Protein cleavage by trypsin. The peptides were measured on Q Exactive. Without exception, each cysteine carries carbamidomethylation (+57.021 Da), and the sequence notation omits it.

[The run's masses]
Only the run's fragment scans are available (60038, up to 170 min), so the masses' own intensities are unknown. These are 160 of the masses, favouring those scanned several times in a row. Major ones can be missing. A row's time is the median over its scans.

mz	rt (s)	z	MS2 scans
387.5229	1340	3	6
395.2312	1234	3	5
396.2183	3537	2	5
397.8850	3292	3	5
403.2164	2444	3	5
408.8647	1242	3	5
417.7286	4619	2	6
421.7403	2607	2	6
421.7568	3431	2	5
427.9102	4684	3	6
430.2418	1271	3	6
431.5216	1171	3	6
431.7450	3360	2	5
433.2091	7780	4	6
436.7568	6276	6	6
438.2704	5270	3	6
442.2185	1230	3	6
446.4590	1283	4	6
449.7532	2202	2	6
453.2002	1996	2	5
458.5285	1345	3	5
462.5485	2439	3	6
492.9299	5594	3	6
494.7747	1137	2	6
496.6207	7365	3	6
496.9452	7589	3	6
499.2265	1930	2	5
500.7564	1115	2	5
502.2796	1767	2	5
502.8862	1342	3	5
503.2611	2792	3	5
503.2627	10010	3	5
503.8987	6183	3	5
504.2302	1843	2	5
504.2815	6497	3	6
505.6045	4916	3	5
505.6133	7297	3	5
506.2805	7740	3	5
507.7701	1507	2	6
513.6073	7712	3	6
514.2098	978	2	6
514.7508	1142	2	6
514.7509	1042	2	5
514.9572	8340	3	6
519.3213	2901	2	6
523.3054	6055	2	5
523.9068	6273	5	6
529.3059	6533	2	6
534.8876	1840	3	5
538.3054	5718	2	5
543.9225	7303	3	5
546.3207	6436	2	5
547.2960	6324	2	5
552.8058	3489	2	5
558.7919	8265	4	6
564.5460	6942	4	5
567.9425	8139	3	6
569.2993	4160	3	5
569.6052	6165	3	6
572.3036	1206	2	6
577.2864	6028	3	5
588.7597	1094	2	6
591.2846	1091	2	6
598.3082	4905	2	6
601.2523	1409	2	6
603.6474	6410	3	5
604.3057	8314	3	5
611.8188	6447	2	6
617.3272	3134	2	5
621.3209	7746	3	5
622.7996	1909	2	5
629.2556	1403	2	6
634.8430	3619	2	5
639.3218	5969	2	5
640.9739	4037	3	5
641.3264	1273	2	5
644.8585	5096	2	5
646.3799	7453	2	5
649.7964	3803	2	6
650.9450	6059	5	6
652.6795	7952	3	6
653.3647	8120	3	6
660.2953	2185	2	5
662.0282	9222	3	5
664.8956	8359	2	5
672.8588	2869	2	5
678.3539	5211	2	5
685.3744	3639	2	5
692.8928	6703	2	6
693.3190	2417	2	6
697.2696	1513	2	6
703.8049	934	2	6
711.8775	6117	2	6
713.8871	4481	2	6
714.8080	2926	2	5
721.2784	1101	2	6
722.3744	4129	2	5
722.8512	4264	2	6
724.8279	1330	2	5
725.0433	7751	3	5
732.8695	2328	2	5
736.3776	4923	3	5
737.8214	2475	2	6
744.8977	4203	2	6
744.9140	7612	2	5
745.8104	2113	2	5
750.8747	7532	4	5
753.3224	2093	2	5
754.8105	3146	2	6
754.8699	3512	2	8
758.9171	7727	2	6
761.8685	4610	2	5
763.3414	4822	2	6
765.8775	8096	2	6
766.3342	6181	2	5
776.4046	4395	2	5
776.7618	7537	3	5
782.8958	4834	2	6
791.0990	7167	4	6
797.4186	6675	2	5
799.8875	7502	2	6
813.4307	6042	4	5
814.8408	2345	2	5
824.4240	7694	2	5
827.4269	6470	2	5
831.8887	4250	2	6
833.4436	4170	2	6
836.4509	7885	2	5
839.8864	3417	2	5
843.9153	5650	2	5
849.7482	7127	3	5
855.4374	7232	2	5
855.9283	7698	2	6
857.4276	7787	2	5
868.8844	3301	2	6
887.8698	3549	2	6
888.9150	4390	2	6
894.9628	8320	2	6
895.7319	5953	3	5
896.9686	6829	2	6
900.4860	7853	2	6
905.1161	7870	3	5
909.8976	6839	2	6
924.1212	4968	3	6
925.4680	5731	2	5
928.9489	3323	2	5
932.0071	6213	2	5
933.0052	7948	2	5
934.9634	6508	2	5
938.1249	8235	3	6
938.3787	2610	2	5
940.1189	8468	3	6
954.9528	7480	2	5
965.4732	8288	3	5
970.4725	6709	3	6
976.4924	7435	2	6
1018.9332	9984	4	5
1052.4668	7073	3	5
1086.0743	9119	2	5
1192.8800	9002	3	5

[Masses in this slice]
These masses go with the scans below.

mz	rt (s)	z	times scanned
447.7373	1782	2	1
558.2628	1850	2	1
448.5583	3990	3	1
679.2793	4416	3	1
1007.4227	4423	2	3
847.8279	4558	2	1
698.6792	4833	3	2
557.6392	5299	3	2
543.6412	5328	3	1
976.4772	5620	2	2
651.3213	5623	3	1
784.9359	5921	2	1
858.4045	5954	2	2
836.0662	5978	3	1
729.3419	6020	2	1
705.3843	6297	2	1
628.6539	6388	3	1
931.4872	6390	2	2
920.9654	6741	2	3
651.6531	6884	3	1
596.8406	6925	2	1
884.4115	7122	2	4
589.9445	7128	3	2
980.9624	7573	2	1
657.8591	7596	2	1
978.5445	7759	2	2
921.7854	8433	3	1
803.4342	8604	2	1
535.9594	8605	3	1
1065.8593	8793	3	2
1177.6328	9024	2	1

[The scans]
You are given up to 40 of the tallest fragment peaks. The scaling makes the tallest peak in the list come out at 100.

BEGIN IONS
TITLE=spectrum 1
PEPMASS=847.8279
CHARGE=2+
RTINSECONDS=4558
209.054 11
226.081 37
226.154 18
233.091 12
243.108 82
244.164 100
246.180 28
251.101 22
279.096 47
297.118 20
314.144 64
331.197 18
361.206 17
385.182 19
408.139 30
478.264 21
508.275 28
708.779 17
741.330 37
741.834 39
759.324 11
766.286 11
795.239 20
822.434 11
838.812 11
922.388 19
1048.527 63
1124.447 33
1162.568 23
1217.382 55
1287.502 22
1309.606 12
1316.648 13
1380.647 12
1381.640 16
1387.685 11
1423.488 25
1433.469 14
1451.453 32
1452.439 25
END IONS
Suggested sequence: YDEYSDYGSDFSPK with a sodium ion in place of a proton (+21.982 Da) (unlocalised) (90%)
Fragment assignments: 226.154: y2-H2O, 244.164: y2, 251.101: a2, 279.096: b2, 331.197: y3, 408.139: b3, 478.264: y4, 708.779: y12^2, 759.324: y7, 766.286: y13^2, 838.812: p-H2O^2, 922.388: y8, 1124.447: y10, 1217.382: b10, 1287.502: y11, 1433.469: b12-H2O

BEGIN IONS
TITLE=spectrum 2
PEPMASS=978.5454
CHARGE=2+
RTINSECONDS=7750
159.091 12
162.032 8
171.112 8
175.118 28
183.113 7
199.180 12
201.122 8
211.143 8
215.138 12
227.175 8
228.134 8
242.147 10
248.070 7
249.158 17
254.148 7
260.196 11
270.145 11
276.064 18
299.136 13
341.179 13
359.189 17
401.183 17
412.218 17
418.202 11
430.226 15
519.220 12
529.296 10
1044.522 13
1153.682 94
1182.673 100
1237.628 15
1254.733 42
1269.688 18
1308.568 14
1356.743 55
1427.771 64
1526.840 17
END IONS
Suggested sequence: SSIAAVASSPALASLLVNER (90%)
Fragment assignments: 171.112: int(AV), 175.118: y1, 183.113: int(SI-H2O), 199.180: int(LL-CO), 201.122: int(SI), 227.175: int(LL), 242.147: int(AAV), 270.145: b3-H2O, 341.179: b4-H2O, 359.189: b4, 412.218: b5-H2O, 418.202: y3, 430.226: b5, 529.296: b6, 1182.673: y11, 1356.743: y13, 1427.771: y14, 1526.840: y15

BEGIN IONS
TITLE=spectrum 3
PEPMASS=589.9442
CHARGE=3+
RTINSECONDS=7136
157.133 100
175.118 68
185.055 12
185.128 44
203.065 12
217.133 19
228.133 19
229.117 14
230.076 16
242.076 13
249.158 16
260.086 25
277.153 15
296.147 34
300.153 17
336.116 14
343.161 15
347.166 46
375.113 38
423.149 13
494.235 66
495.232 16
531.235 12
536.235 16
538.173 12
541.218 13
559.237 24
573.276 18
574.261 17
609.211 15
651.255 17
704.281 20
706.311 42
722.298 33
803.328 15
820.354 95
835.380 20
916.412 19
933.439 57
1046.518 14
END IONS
Suggested sequence: ALDSGDYLLNDPFGDR (99%)
Fragment assignments: 157.133: a2, 175.118: y1, 185.055: int(DS-H2O), 185.128: b2, 203.065: int(DS), 228.133: int(LN), 229.117: int(LD), 230.076: int(ND), 242.076: int(DSG-H2O), 249.158: int(YL-CO), 260.086: int(DSG), 277.153: int(YL), 296.147: y5^2, 300.153: b3, 336.116: int(GDY), 343.161: int(LND), 347.166: y3, 375.113: int(DSGD), 423.149: int(SGDY), 494.235: y4, 531.235: a6, 541.218: b6-H2O, 559.237: b6, 573.276: y5-H2O, 574.261: y5-NH3, 704.281: b7-H2O, 706.311: y6, 722.298: b7, 803.328: y7-NH3, 820.354: y7, 835.380: b8, 916.412: y8-NH3, 933.439: y8, 1046.518: y9

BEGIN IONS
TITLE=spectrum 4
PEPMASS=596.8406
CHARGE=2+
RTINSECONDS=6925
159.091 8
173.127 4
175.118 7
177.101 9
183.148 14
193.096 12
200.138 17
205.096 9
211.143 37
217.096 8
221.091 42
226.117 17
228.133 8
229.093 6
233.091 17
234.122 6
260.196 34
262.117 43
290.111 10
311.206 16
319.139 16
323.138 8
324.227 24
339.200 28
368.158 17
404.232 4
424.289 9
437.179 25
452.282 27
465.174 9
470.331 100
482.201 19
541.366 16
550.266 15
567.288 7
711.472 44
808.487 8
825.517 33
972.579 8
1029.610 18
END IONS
Suggested sequence: YGFNIGAPLIK (99%)
Fragment assignments: 177.101: int(GF-CO), 183.148: int(PL-CO), 193.096: a2, 200.138: int(NI-CO), 205.096: int(GF), 211.143: int(PL), 221.091: b2, 226.117: int(GAP), 228.133: int(NI), 234.122: int(FN-CO), 260.196: y2, 262.117: int(FN), 319.139: int(GFN), 324.227: int(PLI), 339.200: int(IGAP), 368.158: b3, 465.174: b4-NH3, 470.331: y4, 482.201: b4, 541.366: y5, 711.472: y7, 808.487: y8-NH3, 825.517: y8, 972.579: y9, 1029.610: y10

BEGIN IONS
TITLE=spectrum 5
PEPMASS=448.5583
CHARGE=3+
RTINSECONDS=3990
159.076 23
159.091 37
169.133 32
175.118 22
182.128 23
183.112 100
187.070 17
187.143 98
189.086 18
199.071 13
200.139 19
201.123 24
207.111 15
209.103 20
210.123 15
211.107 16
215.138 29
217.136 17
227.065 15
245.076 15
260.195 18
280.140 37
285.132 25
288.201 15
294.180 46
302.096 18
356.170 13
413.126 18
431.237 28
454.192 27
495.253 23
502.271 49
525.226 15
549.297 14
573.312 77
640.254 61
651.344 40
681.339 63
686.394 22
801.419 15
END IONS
Suggested sequence: QVEDADLAAHFK (99%)
Fragment assignments: 200.139: a2, 210.123: b2-H2O, 211.107: b2-NH3, 280.140: int(AAH), 294.180: y2, 302.096: int(DAD), 356.170: int(AHF), 431.237: y3, 454.192: b4-H2O, 502.271: y4, 525.226: b5-H2O, 573.312: y5, 640.254: b6-H2O, 686.394: y6, 801.419: y7

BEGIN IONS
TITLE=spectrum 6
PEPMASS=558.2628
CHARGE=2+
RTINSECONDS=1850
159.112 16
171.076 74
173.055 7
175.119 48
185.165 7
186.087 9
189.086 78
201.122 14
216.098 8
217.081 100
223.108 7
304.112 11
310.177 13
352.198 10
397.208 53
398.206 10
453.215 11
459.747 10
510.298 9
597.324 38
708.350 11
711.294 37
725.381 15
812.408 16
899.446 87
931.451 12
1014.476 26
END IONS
Suggested sequence: TDSSQSLSYK (99%)
Fragment assignments: 189.086: a2, 201.122: int(SL), 216.098: int(SQ), 217.081: b2, 304.112: b3, 310.177: y2, 397.208: y3, 510.298: y4, 597.324: y5, 708.350: y6-NH3, 725.381: y6, 812.408: y7, 899.446: y8, 1014.476: y9

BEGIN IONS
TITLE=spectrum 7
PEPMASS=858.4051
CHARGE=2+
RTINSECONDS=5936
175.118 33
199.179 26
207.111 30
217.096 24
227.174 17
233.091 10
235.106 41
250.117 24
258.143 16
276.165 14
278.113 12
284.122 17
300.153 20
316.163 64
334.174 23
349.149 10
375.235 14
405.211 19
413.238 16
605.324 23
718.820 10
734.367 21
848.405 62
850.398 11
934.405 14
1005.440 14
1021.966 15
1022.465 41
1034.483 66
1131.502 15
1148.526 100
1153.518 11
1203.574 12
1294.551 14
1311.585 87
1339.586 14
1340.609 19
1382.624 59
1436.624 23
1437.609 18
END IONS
Suggested sequence: FSVAYNWNETEVTR (99%)
Fragment assignments: 175.118: y1, 207.111: a2, 217.096: b2-H2O, 235.106: b2, 250.117: int(YN-CO), 258.143: int(SVA), 276.165: y2, 278.113: int(YN), 316.163: b3-H2O, 334.174: b3, 349.149: int(AYN), 375.235: y3, 405.211: b4, 605.324: y5, 734.367: y6, 848.405: y7, 1034.483: y8, 1131.502: y9-NH3, 1148.526: y9, 1294.551: y10-NH3, 1311.585: y10, 1382.624: y11

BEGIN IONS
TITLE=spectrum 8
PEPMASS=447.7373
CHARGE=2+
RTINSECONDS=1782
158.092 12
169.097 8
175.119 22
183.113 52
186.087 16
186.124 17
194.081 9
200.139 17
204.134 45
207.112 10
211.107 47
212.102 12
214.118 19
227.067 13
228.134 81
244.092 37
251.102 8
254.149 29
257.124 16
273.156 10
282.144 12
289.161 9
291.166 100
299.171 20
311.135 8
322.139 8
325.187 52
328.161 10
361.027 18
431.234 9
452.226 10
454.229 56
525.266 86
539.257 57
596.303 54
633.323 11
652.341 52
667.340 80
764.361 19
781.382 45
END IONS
Suggested sequence: LNAAAYSGK (99%)
Fragment assignments: 158.092: int(NA-CO), 186.087: int(NA), 186.124: y2-H2O, 200.139: a2, 204.134: y2, 211.107: b2-NH3, 214.118: int(AAA), 228.134: b2, 251.102: int(YS), 257.124: int(NAA), 273.156: y3-H2O, 282.144: b3-NH3, 291.166: y3, 299.171: b3, 322.139: int(AYS), 328.161: int(NAAA), 454.229: y4, 525.266: y5, 596.303: y6, 667.340: y7, 764.361: y8-NH3, 781.382: y8

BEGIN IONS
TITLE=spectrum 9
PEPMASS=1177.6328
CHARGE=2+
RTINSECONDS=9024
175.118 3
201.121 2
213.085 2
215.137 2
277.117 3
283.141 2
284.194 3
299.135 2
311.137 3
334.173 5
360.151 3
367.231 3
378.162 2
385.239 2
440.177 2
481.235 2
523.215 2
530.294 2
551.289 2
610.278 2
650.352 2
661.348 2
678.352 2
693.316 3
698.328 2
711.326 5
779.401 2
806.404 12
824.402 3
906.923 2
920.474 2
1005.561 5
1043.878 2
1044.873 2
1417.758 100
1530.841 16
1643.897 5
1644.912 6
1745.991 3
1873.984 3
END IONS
Suggested sequence: GIYFETLIPVTDLIEVTFAGR (99%)
Fragment assignments: 175.118: y1, 201.121: int(VT), 215.137: int(TL), 277.117: int(FE), 283.141: int(YF-CO), 311.137: int(YF), 334.173: b3, 360.151: int(FET-H2O), 378.162: int(FET), 440.177: int(YFE), 481.235: b4, 551.289: y5, 610.278: b5, 650.352: y6, 693.316: b6-H2O, 711.326: b6, 779.401: y7, 806.404: b7-H2O, 824.402: b7, 1005.561: y9, 1417.758: y13, 1530.841: y14, 1643.897: y15, 1644.912: y15 iso1, 1873.984: y17

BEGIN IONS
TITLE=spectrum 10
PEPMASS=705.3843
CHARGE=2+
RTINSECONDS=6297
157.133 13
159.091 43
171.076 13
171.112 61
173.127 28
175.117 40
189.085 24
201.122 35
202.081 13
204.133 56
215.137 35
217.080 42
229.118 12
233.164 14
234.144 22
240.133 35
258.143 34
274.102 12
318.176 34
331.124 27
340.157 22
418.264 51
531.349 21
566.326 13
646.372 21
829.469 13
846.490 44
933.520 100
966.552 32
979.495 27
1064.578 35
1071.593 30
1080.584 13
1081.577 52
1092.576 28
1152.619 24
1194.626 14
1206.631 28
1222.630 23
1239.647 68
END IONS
Suggested sequence: unidentified

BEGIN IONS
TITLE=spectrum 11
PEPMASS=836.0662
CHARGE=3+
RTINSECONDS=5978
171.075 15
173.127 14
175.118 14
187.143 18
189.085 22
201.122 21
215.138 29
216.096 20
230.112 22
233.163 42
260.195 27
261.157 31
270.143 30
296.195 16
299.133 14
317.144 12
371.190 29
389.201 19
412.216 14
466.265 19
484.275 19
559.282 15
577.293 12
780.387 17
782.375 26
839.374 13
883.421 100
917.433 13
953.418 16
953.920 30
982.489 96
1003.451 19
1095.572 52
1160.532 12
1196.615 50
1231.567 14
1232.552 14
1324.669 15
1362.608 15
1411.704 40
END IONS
Suggested sequence: STVTLVTQNAEMAENHYQNDLK (90%)
Fragment assignments: 171.075: b2-H2O, 189.085: b2, 260.195: y2, 270.143: b3-H2O, 371.190: b4-H2O, 389.201: b4, 484.275: b5-H2O, 780.387: y6, 917.433: y7, 953.418: y16^2, 953.920: y16^2 iso1, 1160.532: y9, 1231.567: y10, 1362.608: y11

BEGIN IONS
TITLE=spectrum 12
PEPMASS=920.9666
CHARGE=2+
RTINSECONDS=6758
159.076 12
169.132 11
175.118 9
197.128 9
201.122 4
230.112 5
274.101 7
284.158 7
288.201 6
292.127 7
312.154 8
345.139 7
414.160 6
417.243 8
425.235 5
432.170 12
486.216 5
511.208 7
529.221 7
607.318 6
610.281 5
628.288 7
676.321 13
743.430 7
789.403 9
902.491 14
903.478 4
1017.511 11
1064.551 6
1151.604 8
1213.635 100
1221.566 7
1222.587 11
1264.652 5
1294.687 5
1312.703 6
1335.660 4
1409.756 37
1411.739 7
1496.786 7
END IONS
Suggested sequence: SAADSPVPVDIISGDELR (99%)
Fragment assignments: 159.076: b2, 169.132: int(PV-CO), 175.118: y1, 197.128: int(PV), 201.122: int(IS), 230.112: b3, 274.101: int(ADS), 284.158: int(SPV), 288.201: y2, 312.154: int(PVD), 345.139: b4, 414.160: b5-H2O, 417.243: y3, 425.235: int(PVDI), 432.170: b5, 511.208: b6-H2O, 529.221: b6, 607.318: y11^2, 610.281: b7-H2O, 628.288: b7, 676.321: y6, 789.403: y7, 902.491: y8, 1017.511: y9, 1213.635: y11, 1294.687: y12-H2O, 1312.703: y12, 1409.756: y13, 1496.786: y14

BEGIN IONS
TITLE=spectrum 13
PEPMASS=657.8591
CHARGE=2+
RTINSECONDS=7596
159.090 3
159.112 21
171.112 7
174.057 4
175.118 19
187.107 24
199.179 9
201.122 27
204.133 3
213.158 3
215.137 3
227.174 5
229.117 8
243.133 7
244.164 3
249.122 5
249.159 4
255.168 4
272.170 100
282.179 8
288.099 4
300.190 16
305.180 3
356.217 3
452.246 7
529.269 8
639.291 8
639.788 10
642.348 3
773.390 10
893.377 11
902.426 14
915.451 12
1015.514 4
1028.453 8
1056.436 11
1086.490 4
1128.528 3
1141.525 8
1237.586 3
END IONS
Suggested sequence: SVLLEMLAADPR (98%)
Fragment assignments: 159.112: a2, 175.118: y1, 187.107: b2, 199.179: int(LL-CO), 213.158: int(VL), 215.137: int(LE-CO), 227.174: int(LL), 243.133: int(LE), 272.170: y2, 282.179: b3-H2O, 300.190: b3, 356.217: int(LLE), 529.269: y5, 642.348: y6, 773.390: y7, 902.426: y8, 1015.514: y9

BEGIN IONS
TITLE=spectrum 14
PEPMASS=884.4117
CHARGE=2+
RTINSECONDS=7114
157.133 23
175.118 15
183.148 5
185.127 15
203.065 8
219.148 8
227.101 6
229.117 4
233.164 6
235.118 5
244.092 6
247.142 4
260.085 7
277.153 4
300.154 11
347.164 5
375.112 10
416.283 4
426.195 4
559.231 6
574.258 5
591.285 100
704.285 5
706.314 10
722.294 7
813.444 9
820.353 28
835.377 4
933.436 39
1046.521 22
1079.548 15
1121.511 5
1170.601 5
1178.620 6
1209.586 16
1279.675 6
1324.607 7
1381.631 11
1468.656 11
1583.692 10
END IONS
Same neutral mass as scan 3, at another charge and at about the same time. Recurring here: that scan's b7, b8, y1, y3, y6, y7, y8 and y9.
Suggested sequence: ALDSGDYLLNDPFGDR (99%)
Fragment assignments: 157.133: a2, 175.118: y1, 185.127: b2, 203.065: int(DS), 229.117: int(LD), 260.085: int(DSG), 277.153: int(YL), 300.154: b3, 347.164: y3, 375.112: int(DSGD), 426.195: b5-H2O, 559.231: b6, 574.258: y5-NH3, 591.285: y5, 704.285: b7-H2O, 706.314: y6, 722.294: b7, 820.353: y7, 835.377: b8, 933.436: y8, 1046.521: y9, 1209.586: y10, 1324.607: y11, 1381.631: y12, 1468.656: y13, 1583.692: y14

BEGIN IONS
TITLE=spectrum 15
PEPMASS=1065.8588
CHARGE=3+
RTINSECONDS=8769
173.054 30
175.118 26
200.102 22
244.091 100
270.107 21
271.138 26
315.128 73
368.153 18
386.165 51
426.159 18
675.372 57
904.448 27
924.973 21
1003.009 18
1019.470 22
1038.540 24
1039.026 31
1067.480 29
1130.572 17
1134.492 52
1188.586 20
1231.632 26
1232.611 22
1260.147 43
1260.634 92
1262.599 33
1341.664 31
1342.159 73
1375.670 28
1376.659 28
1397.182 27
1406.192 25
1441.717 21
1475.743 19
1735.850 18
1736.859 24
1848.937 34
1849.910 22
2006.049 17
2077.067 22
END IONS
Suggested sequence: DGAAAQYGSDAIAGVLNFVLKDDNDGGSLSVR (99%)
Fragment assignments: 173.054: b2, 175.118: y1, 200.102: int(AQ), 244.091: b3, 271.138: int(AAQ), 315.128: b4, 368.153: b5-H2O, 386.165: b5, 675.372: y7, 904.448: y9, 924.973: y17^2, 1003.009: y19^2, 1019.470: y10, 1038.540: y20^2, 1134.492: y11, 1231.632: y24^2, 1260.147: y25^2, 1262.599: y12, 1341.664: y26^2, 1342.159: y26^2 iso1, 1375.670: y13, 1397.182: y27-NH3^2, 1735.850: y16, 1736.859: y16 iso1, 1848.937: y17

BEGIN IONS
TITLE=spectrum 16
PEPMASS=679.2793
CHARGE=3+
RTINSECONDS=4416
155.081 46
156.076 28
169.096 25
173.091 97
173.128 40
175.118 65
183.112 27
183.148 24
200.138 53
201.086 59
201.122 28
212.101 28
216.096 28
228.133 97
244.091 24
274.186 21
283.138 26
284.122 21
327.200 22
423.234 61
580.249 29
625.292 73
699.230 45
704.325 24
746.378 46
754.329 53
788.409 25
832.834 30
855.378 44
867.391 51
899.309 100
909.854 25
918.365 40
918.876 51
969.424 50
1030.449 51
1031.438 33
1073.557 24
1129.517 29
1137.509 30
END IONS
Suggested sequence: AEGNGFDADPANTESDTFR with a sodium ion in place of a proton (+21.982 Da) (unlocalised) (90%)
Fragment assignments: 169.096: int(PA), 173.091: a2, 175.118: y1, 201.086: b2, 216.096: int(NT), 283.138: int(PAN), 284.122: int(ADP), 423.234: y3, 625.292: y5, 754.329: y6, 832.834: y15^2, 855.378: y7, 899.309: b9, 909.854: y17-NH3^2, 918.365: y17^2, 969.424: y8, 1137.509: y10

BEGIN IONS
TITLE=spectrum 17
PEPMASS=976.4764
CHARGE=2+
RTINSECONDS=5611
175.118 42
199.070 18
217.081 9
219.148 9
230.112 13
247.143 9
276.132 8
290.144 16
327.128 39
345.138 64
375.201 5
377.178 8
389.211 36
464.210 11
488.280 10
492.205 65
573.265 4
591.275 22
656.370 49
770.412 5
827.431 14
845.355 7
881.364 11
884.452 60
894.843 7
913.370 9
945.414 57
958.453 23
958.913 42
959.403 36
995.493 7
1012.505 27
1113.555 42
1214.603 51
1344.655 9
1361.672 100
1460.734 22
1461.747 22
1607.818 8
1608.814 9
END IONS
Suggested sequence: DTQFVFTTQGGNPAVVDR (99%)
Fragment assignments: 175.118: y1, 199.070: b2-H2O, 217.081: b2, 219.148: int(FV-CO), 230.112: int(TQ), 247.143: int(FV), 276.132: int(QF), 290.144: y2, 327.128: b3-H2O, 345.138: b3, 375.201: int(QFV), 377.178: int(TQF), 389.211: y3, 464.210: a4, 488.280: y4, 492.205: b4, 573.265: b5-H2O, 591.275: b5, 656.370: y6, 770.412: y7, 827.431: y8, 884.452: y9, 995.493: y10-NH3, 1012.505: y10, 1113.555: y11, 1214.603: y12, 1344.655: y13-NH3, 1361.672: y13, 1460.734: y14, 1461.747: y14 iso1, 1607.818: y15, 1608.814: y15 iso1

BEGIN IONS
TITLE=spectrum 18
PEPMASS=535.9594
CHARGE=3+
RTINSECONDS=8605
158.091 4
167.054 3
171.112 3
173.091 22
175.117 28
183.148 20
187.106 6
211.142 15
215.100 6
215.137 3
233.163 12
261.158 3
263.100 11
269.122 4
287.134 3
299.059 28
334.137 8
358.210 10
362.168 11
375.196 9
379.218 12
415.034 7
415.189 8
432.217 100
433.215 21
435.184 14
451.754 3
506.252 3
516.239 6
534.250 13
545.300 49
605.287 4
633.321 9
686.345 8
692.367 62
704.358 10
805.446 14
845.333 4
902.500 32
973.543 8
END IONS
Suggested sequence: TAFDVVAPLFLGAER (99%)
Fragment assignments: 158.091: y1-NH3, 171.112: int(VA), 173.091: b2, 175.117: y1, 183.148: int(PL-CO), 187.106: int(DV-CO), 211.142: int(PL), 215.100: int(DV), 233.163: int(LF-CO), 261.158: int(LF), 263.100: int(FD), 287.134: y2-NH3, 334.137: int(AFD), 358.210: int(PLF), 362.168: int(FDV), 375.196: y3, 415.189: y4-NH3, 432.217: y4, 435.184: b4, 451.754: y8^2, 516.239: b5-H2O, 534.250: b5, 545.300: y5, 633.321: b6, 686.345: b7-H2O, 692.367: y6, 704.358: b7, 805.446: y7, 902.500: y8, 973.543: y9

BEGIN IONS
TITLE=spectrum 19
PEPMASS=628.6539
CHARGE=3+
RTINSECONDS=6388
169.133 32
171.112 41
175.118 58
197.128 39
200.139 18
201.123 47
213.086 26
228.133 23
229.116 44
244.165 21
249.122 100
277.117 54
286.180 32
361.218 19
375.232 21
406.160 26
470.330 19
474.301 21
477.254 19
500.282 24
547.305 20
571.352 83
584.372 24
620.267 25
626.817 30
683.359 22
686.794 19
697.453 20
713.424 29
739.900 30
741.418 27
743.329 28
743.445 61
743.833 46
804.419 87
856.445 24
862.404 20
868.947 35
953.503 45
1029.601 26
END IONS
Suggested sequence: FEELLPQYEAAPVVTR and a sodium ion in place of a proton (+21.982 Da), position not fixed by the fragments (90%)
Fragment assignments: 169.133: int(PV-CO), 175.118: y1, 197.128: int(PV), 201.123: int(VT), 249.122: a2, 277.117: b2, 286.180: y5^2, 375.232: y3, 406.160: b3, 474.301: y4, 571.352: y5, 626.817: y11^2, 683.359: y12^2, 713.424: y7, 739.900: y13^2, 804.419: y14^2, 868.947: y15^2

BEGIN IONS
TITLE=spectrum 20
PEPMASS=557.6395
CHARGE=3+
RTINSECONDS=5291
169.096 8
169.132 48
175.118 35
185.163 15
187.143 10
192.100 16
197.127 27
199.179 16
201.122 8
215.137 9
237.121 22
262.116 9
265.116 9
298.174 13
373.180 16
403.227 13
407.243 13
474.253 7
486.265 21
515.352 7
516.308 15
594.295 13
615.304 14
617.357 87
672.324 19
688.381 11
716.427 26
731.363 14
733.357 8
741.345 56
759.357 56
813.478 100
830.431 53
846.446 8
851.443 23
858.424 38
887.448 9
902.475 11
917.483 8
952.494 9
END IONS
Suggested sequence: RTDLEGSVPVTIIDR (99%)
Fragment assignments: 169.132: int(VP-CO), 175.118: y1, 187.143: int(TI-CO), 197.127: int(VP), 201.122: int(VT), 215.137: int(TI), 298.174: int(PVT), 373.180: b3, 403.227: y3, 407.243: y7^2, 486.265: b4, 516.308: y4, 615.304: b5, 617.357: y5, 672.324: b6, 716.427: y6, 731.363: a7, 741.345: b7-H2O, 759.357: b7, 813.478: y7, 830.431: a8, 858.424: b8

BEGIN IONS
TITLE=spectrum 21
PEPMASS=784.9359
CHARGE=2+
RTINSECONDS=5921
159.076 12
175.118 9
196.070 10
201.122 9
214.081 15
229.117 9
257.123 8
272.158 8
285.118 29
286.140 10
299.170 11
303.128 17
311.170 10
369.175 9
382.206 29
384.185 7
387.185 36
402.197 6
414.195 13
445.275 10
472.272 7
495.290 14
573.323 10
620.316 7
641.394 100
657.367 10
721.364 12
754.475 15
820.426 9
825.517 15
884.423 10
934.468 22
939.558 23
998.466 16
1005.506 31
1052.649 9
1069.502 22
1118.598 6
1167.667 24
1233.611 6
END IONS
Suggested sequence: GSSAVDLNAIPVNAIK (99%)
Fragment assignments: 201.122: int(DL-CO), 214.081: b3-H2O, 229.117: int(DL), 285.118: b4-H2O, 286.140: int(AVD), 299.170: int(LNA), 303.128: b4, 311.170: int(PVN), 382.206: int(PVNA), 384.185: b5-H2O, 402.197: b5, 414.195: int(DLNA), 445.275: y4, 495.290: int(PVNAI), 641.394: y6, 754.475: y7, 825.517: y8, 939.558: y9, 1052.649: y10, 1167.667: y11
Probably co-isolated: TGLDIANYTANIM(+15.99)R/2 at m/z 784.89, with 159.076: b2, 175.118: y1, 272.158: b3, 387.185: b4, 620.316: y5, 721.364: y6, 884.423: y7, 998.466: y8, 1069.502: y9

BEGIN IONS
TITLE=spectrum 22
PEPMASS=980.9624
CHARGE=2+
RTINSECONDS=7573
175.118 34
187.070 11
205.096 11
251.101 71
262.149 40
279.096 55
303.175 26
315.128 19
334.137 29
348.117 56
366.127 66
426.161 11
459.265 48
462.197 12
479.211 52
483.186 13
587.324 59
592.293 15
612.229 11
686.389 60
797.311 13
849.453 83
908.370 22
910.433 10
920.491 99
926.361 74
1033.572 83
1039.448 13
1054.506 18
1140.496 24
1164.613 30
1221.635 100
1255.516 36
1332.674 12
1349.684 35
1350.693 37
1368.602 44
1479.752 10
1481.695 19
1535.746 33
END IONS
Suggested sequence: DYFGEQGMLAYVQGVQR (99%)
Fragment assignments: 175.118: y1, 187.070: int(GE), 205.096: int(FG), 251.101: a2, 279.096: b2, 303.175: y2, 315.128: int(GEQ), 334.137: int(FGE), 426.161: b3, 459.265: y4, 462.197: int(FGEQ), 483.186: b4, 587.324: y5, 612.229: b5, 686.389: y6, 797.311: b7, 849.453: y7, 920.491: y8, 1033.572: y9, 1164.613: y10, 1221.635: y11, 1332.674: y12-NH3, 1349.684: y12, 1350.693: y12 iso1, 1535.746: y14

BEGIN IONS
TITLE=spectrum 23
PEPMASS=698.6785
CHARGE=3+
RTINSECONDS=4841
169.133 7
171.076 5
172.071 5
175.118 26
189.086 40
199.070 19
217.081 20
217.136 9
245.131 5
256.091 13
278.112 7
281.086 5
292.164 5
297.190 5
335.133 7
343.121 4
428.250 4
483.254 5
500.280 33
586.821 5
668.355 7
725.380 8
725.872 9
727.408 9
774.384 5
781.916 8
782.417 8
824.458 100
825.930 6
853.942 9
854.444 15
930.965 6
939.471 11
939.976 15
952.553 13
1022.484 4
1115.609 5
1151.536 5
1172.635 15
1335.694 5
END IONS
Suggested sequence: DTGNGSLNYGYKPGGIPIDR (99%)
Fragment assignments: 172.071: int(GN), 175.118: y1, 189.086: a2, 199.070: b2-H2O, 217.081: b2, 256.091: b3-H2O, 278.112: int(NY), 292.164: int(YK), 335.133: int(NYG), 483.254: y4-NH3, 500.280: y4, 586.821: y11^2, 668.355: y12^2, 725.380: y13^2, 727.408: y7, 781.916: y14^2, 782.417: y14^2 iso1, 824.458: y8, 853.942: y16^2, 854.444: y16^2 iso1, 930.965: y18-NH3^2, 939.471: y18^2, 939.976: y18^2 iso1, 952.553: y9, 1115.609: y10, 1172.635: y11, 1335.694: y12

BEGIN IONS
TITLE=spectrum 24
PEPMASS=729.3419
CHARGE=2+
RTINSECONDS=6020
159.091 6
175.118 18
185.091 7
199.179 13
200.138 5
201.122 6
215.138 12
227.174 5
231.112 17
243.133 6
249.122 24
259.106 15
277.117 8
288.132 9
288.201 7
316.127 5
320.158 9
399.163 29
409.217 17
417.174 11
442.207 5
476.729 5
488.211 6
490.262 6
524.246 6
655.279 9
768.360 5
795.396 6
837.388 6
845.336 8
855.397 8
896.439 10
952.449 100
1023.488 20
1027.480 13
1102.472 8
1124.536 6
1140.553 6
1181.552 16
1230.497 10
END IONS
Suggested sequence: FWRMPECYIR (80%)
Fragment assignments: 159.091: imm. W, 175.118: y1, 288.201: y2, 490.262: b3, 837.388: y6, 1124.536: y8

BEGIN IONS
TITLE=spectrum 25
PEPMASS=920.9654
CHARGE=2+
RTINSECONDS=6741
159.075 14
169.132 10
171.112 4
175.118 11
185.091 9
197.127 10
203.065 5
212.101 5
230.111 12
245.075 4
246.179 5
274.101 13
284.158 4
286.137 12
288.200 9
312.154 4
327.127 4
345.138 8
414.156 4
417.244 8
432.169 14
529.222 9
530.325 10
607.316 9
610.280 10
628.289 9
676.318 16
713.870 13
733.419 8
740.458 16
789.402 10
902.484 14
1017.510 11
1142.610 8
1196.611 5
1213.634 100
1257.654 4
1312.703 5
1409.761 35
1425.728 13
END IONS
Same precursor as scan 12 and at about the same time. Shared peaks include scan 12's y6, y7, y8, y9, y11, y11^2, y12 and y13.
Suggested sequence: SAADSPVPVDIISGDELR (99%)
Fragment assignments: 159.075: b2, 169.132: int(PV-CO), 175.118: y1, 185.091: int(SP), 197.127: int(PV), 203.065: int(DS), 212.101: b3-H2O, 230.111: b3, 245.075: int(DE), 274.101: int(ADS), 284.158: int(SPV), 288.200: y2, 312.154: int(PVD), 327.127: b4-H2O, 345.138: b4, 414.156: b5-H2O, 417.244: y3, 432.169: b5, 529.222: b6, 607.316: y11^2, 610.280: b7-H2O, 628.289: b7, 676.318: y6, 789.402: y7, 902.484: y8, 1017.510: y9, 1196.611: y11-NH3, 1213.634: y11, 1312.703: y12, 1409.761: y13

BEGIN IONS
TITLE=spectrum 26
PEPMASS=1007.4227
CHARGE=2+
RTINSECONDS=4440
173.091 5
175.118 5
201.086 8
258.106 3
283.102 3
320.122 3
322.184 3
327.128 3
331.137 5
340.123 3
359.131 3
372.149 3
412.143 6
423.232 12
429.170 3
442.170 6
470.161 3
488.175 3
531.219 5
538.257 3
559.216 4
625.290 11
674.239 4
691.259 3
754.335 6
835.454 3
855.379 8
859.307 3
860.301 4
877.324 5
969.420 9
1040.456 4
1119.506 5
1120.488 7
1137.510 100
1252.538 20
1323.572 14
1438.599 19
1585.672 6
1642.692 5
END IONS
Compared with scan 16, the neutral mass is about 21.99 Da lighter. Recurring here: that scan's b2, y1, y3, y5, y6, y7, y8 and y10. Shifted by that mass: that scan's b9 to 877.324.
Suggested sequence: AEGNGFDADPANTESDTFR (99%)
Fragment assignments: 173.091: a2, 175.118: y1, 201.086: b2, 258.106: b3, 320.122: int(GFD), 322.184: y2, 372.149: b4, 412.143: b5-NH3, 423.232: y3, 429.170: b5, 538.257: y4, 559.216: b6-NH3, 625.290: y5, 674.239: b7-NH3, 691.259: b7, 754.335: y6, 855.379: y7, 860.301: b9-NH3, 877.324: b9, 969.420: y8, 1040.456: y9, 1119.506: y10-H2O, 1120.488: y10-NH3, 1137.510: y10, 1252.538: y11, 1323.572: y12, 1438.599: y13, 1585.672: y14, 1642.692: y15

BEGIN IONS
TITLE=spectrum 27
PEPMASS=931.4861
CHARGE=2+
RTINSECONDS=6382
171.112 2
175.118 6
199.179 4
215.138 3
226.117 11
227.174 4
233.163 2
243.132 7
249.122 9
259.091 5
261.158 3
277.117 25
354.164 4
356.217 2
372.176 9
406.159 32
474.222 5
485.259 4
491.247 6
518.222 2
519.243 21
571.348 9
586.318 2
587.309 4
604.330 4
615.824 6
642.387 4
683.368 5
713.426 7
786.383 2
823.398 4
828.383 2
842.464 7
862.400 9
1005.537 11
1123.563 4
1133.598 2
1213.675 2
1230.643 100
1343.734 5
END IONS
Compared with scan 19, this peptide measures about 21.98 Da lighter. Shared peaks include that scan's b2, b3, y1, y5 and y7. Shifted by that mass, divided by the ion's charge: scan 19's y11^2 to 615.824.
Suggested sequence: FEELLPQYEAAPVVTR (99%)
Fragment assignments: 175.118: y1, 199.179: int(LL-CO), 215.138: int(EL-CO), 226.117: int(PQ), 227.174: int(LL), 243.132: int(EL), 249.122: a2, 259.091: int(EE), 277.117: b2, 354.164: int(EEL-H2O), 356.217: int(ELL), 372.176: int(EEL), 406.159: b3, 485.259: int(EELL), 491.247: a4, 518.222: int(PQYE), 519.243: b4, 571.348: y5, 615.824: y11^2, 642.387: y6, 713.426: y7, 842.464: y8, 1005.537: y9, 1133.598: y10, 1230.643: y11, 1343.734: y12

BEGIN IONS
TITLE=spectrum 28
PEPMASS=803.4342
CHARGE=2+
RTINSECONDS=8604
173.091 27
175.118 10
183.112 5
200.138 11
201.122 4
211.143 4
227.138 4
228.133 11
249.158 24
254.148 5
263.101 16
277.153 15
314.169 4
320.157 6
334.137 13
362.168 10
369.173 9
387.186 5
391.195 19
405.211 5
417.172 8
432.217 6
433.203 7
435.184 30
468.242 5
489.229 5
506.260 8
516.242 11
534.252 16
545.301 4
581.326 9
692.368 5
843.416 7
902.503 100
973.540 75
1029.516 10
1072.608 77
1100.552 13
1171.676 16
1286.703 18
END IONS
The same neutral mass as scan 18, in a different charge state and at about the same time. Shared peaks include scan 18's b4, b5, y1, y4, y5, y6, y8 and y9.
Suggested sequence: TAFDVVAPLFLGAER (99%)
Fragment assignments: 173.091: b2, 175.118: y1, 211.143: int(PL), 263.101: int(FD), 314.169: int(DVV), 320.157: b3, 334.137: int(AFD), 362.168: int(FDV), 417.172: b4-H2O, 432.217: y4, 433.203: int(AFDV), 435.184: b4, 506.260: a5, 516.242: b5-H2O, 534.252: b5, 545.301: y5, 692.368: y6, 902.503: y8, 973.540: y9, 1072.608: y10, 1171.676: y11, 1286.703: y12

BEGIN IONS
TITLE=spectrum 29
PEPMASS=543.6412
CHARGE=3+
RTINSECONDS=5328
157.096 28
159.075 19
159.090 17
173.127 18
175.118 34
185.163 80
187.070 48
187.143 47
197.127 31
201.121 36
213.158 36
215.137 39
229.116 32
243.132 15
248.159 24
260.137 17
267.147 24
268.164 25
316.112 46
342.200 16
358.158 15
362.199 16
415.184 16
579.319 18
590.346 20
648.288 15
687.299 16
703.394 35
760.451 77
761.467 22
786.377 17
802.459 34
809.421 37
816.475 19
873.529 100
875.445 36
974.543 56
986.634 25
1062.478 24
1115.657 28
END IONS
Suggested sequence: VGEEVEIIGIKDTVK (99%)
Fragment assignments: 157.096: b2, 316.112: int(GEE), 342.200: int(VEI), 358.158: int(EEV), 415.184: b4, 590.346: y5, 760.451: y7, 873.529: y8, 1115.657: y10

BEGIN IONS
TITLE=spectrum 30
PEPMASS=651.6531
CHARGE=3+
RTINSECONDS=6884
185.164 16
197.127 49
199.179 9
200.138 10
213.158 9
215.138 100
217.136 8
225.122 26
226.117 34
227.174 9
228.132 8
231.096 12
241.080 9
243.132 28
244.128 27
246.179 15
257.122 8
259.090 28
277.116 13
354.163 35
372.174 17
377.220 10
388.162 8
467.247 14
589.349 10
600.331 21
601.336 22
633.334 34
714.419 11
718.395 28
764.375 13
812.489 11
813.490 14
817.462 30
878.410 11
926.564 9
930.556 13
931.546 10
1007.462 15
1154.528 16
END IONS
Suggested sequence: EIELADKFENMGAQMVK (99%)
Fragment assignments: 215.138: a2, 225.122: b2-H2O, 243.132: b2, 244.128: int(DK), 246.179: y2, 257.122: int(GAQ), 277.116: int(FE), 354.163: b3-H2O, 372.174: b3, 377.220: y3, 388.162: int(MGAQ), 467.247: b4-H2O, 633.334: y6, 764.375: y7, 878.410: y8, 1007.462: y9, 1154.528: y10

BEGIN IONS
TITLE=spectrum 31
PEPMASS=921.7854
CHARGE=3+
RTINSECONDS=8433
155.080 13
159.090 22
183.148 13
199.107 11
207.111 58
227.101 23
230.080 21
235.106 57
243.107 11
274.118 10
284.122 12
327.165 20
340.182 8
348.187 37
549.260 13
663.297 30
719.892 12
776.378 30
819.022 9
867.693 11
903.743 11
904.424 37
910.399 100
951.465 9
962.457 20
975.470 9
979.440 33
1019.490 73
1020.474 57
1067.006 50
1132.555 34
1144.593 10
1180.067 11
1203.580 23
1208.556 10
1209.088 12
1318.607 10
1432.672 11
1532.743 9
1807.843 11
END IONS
Suggested sequence: SFLGPEPSAAPIENQALGWLNSNGSGK plus a sodium ion in place of a proton (+21.982 Da), site not determined (40%)
Fragment assignments: 155.080: int(GP), 159.090: imm. W, 207.111: a2, 235.106: b2, 243.107: int(NQ), 327.165: int(PSAA), 340.182: int(PIE), 348.187: b3, 549.260: y6, 663.297: y7, 776.378: y8, 962.457: y9, 979.440: b10, 1019.490: y10, 1132.555: y11, 1180.067: y23^2, 1203.580: y12, 1208.556: y24^2, 1318.607: b13, 1432.672: b14

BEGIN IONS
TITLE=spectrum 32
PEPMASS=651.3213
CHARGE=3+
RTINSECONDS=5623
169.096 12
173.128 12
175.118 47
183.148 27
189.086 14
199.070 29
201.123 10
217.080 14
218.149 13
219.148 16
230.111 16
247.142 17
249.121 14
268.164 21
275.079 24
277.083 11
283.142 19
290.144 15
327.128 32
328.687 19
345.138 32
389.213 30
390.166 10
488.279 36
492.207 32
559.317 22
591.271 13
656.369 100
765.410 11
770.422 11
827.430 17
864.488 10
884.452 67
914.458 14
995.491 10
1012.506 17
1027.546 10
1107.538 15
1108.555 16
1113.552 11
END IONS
Same neutral mass as scan 17, in a different charge state and at about the same time. The peaks in common include that scan's y2, y3, y4, y6, y8, y9, y10 and y11.
Suggested sequence: DTQFVFTTQGGNPAVVDR (99%)
Fragment assignments: 169.096: int(PA), 175.118: y1, 189.086: a2, 199.070: b2-H2O, 217.080: b2, 219.148: int(FV-CO), 230.111: int(TQ), 247.142: int(FV), 249.121: int(FT), 268.164: int(PAV), 290.144: y2, 327.128: b3-H2O, 328.687: y6^2, 345.138: b3, 389.213: y3, 488.279: y4, 492.207: b4, 559.317: y5, 591.271: b5, 656.369: y6, 827.430: y8, 884.452: y9, 995.491: y10-NH3, 1012.506: y10, 1113.552: y11

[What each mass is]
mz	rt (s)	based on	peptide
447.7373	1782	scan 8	LNAAAYSGK
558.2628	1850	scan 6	TDSSQSLSYK
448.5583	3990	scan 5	QVEDADLAAHFK
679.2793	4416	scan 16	AEGNGFDADPANTESDTFR with a sodium ion in place of a proton (+21.982 Da) (unlocalised)
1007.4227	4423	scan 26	AEGNGFDADPANTESDTFR
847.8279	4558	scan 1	YDEYSDYGSDFSPK + a sodium ion in place of a proton (+21.982 Da) (site open)
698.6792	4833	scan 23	DTGNGSLNYGYKPGGIPIDR
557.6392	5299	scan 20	RTDLEGSVPVTIIDR
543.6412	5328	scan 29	VGEEVEIIGIKDTVK
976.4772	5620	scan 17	DTQFVFTTQGGNPAVVDR
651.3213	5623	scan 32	DTQFVFTTQGGNPAVVDR
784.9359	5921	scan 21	GSSAVDLNAIPVNAIK
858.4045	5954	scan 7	FSVAYNWNETEVTR
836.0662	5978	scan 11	STVTLVTQNAEMAENHYQNDLK
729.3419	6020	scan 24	FWRMPECYIR (uncertain)
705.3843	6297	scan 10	unknown
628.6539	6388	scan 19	FEELLPQYEAAPVVTR, carrying a sodium ion in place of a proton (+21.982 Da) at an undetermined site
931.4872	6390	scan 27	FEELLPQYEAAPVVTR
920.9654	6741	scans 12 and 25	SAADSPVPVDIISGDELR
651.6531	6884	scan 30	EIELADKFENMGAQMVK
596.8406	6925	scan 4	YGFNIGAPLIK
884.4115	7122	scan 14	ALDSGDYLLNDPFGDR
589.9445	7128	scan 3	ALDSGDYLLNDPFGDR
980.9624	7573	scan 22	DYFGEQGMLAYVQGVQR
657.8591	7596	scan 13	SVLLEMLAADPR
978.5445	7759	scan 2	SSIAAVASSPALASLLVNER
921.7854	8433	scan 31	SFLGPEPSAAPIENQALGWLNSNGSGK + a sodium ion in place of a proton (+21.982 Da) (site open) (only a guess)
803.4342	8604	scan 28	TAFDVVAPLFLGAER
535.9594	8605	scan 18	TAFDVVAPLFLGAER
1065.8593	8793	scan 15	DGAAAQYGSDAIAGVLNFVLKDDNDGGSLSVR
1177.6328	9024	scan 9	GIYFETLIPVTDLIEVTFAGR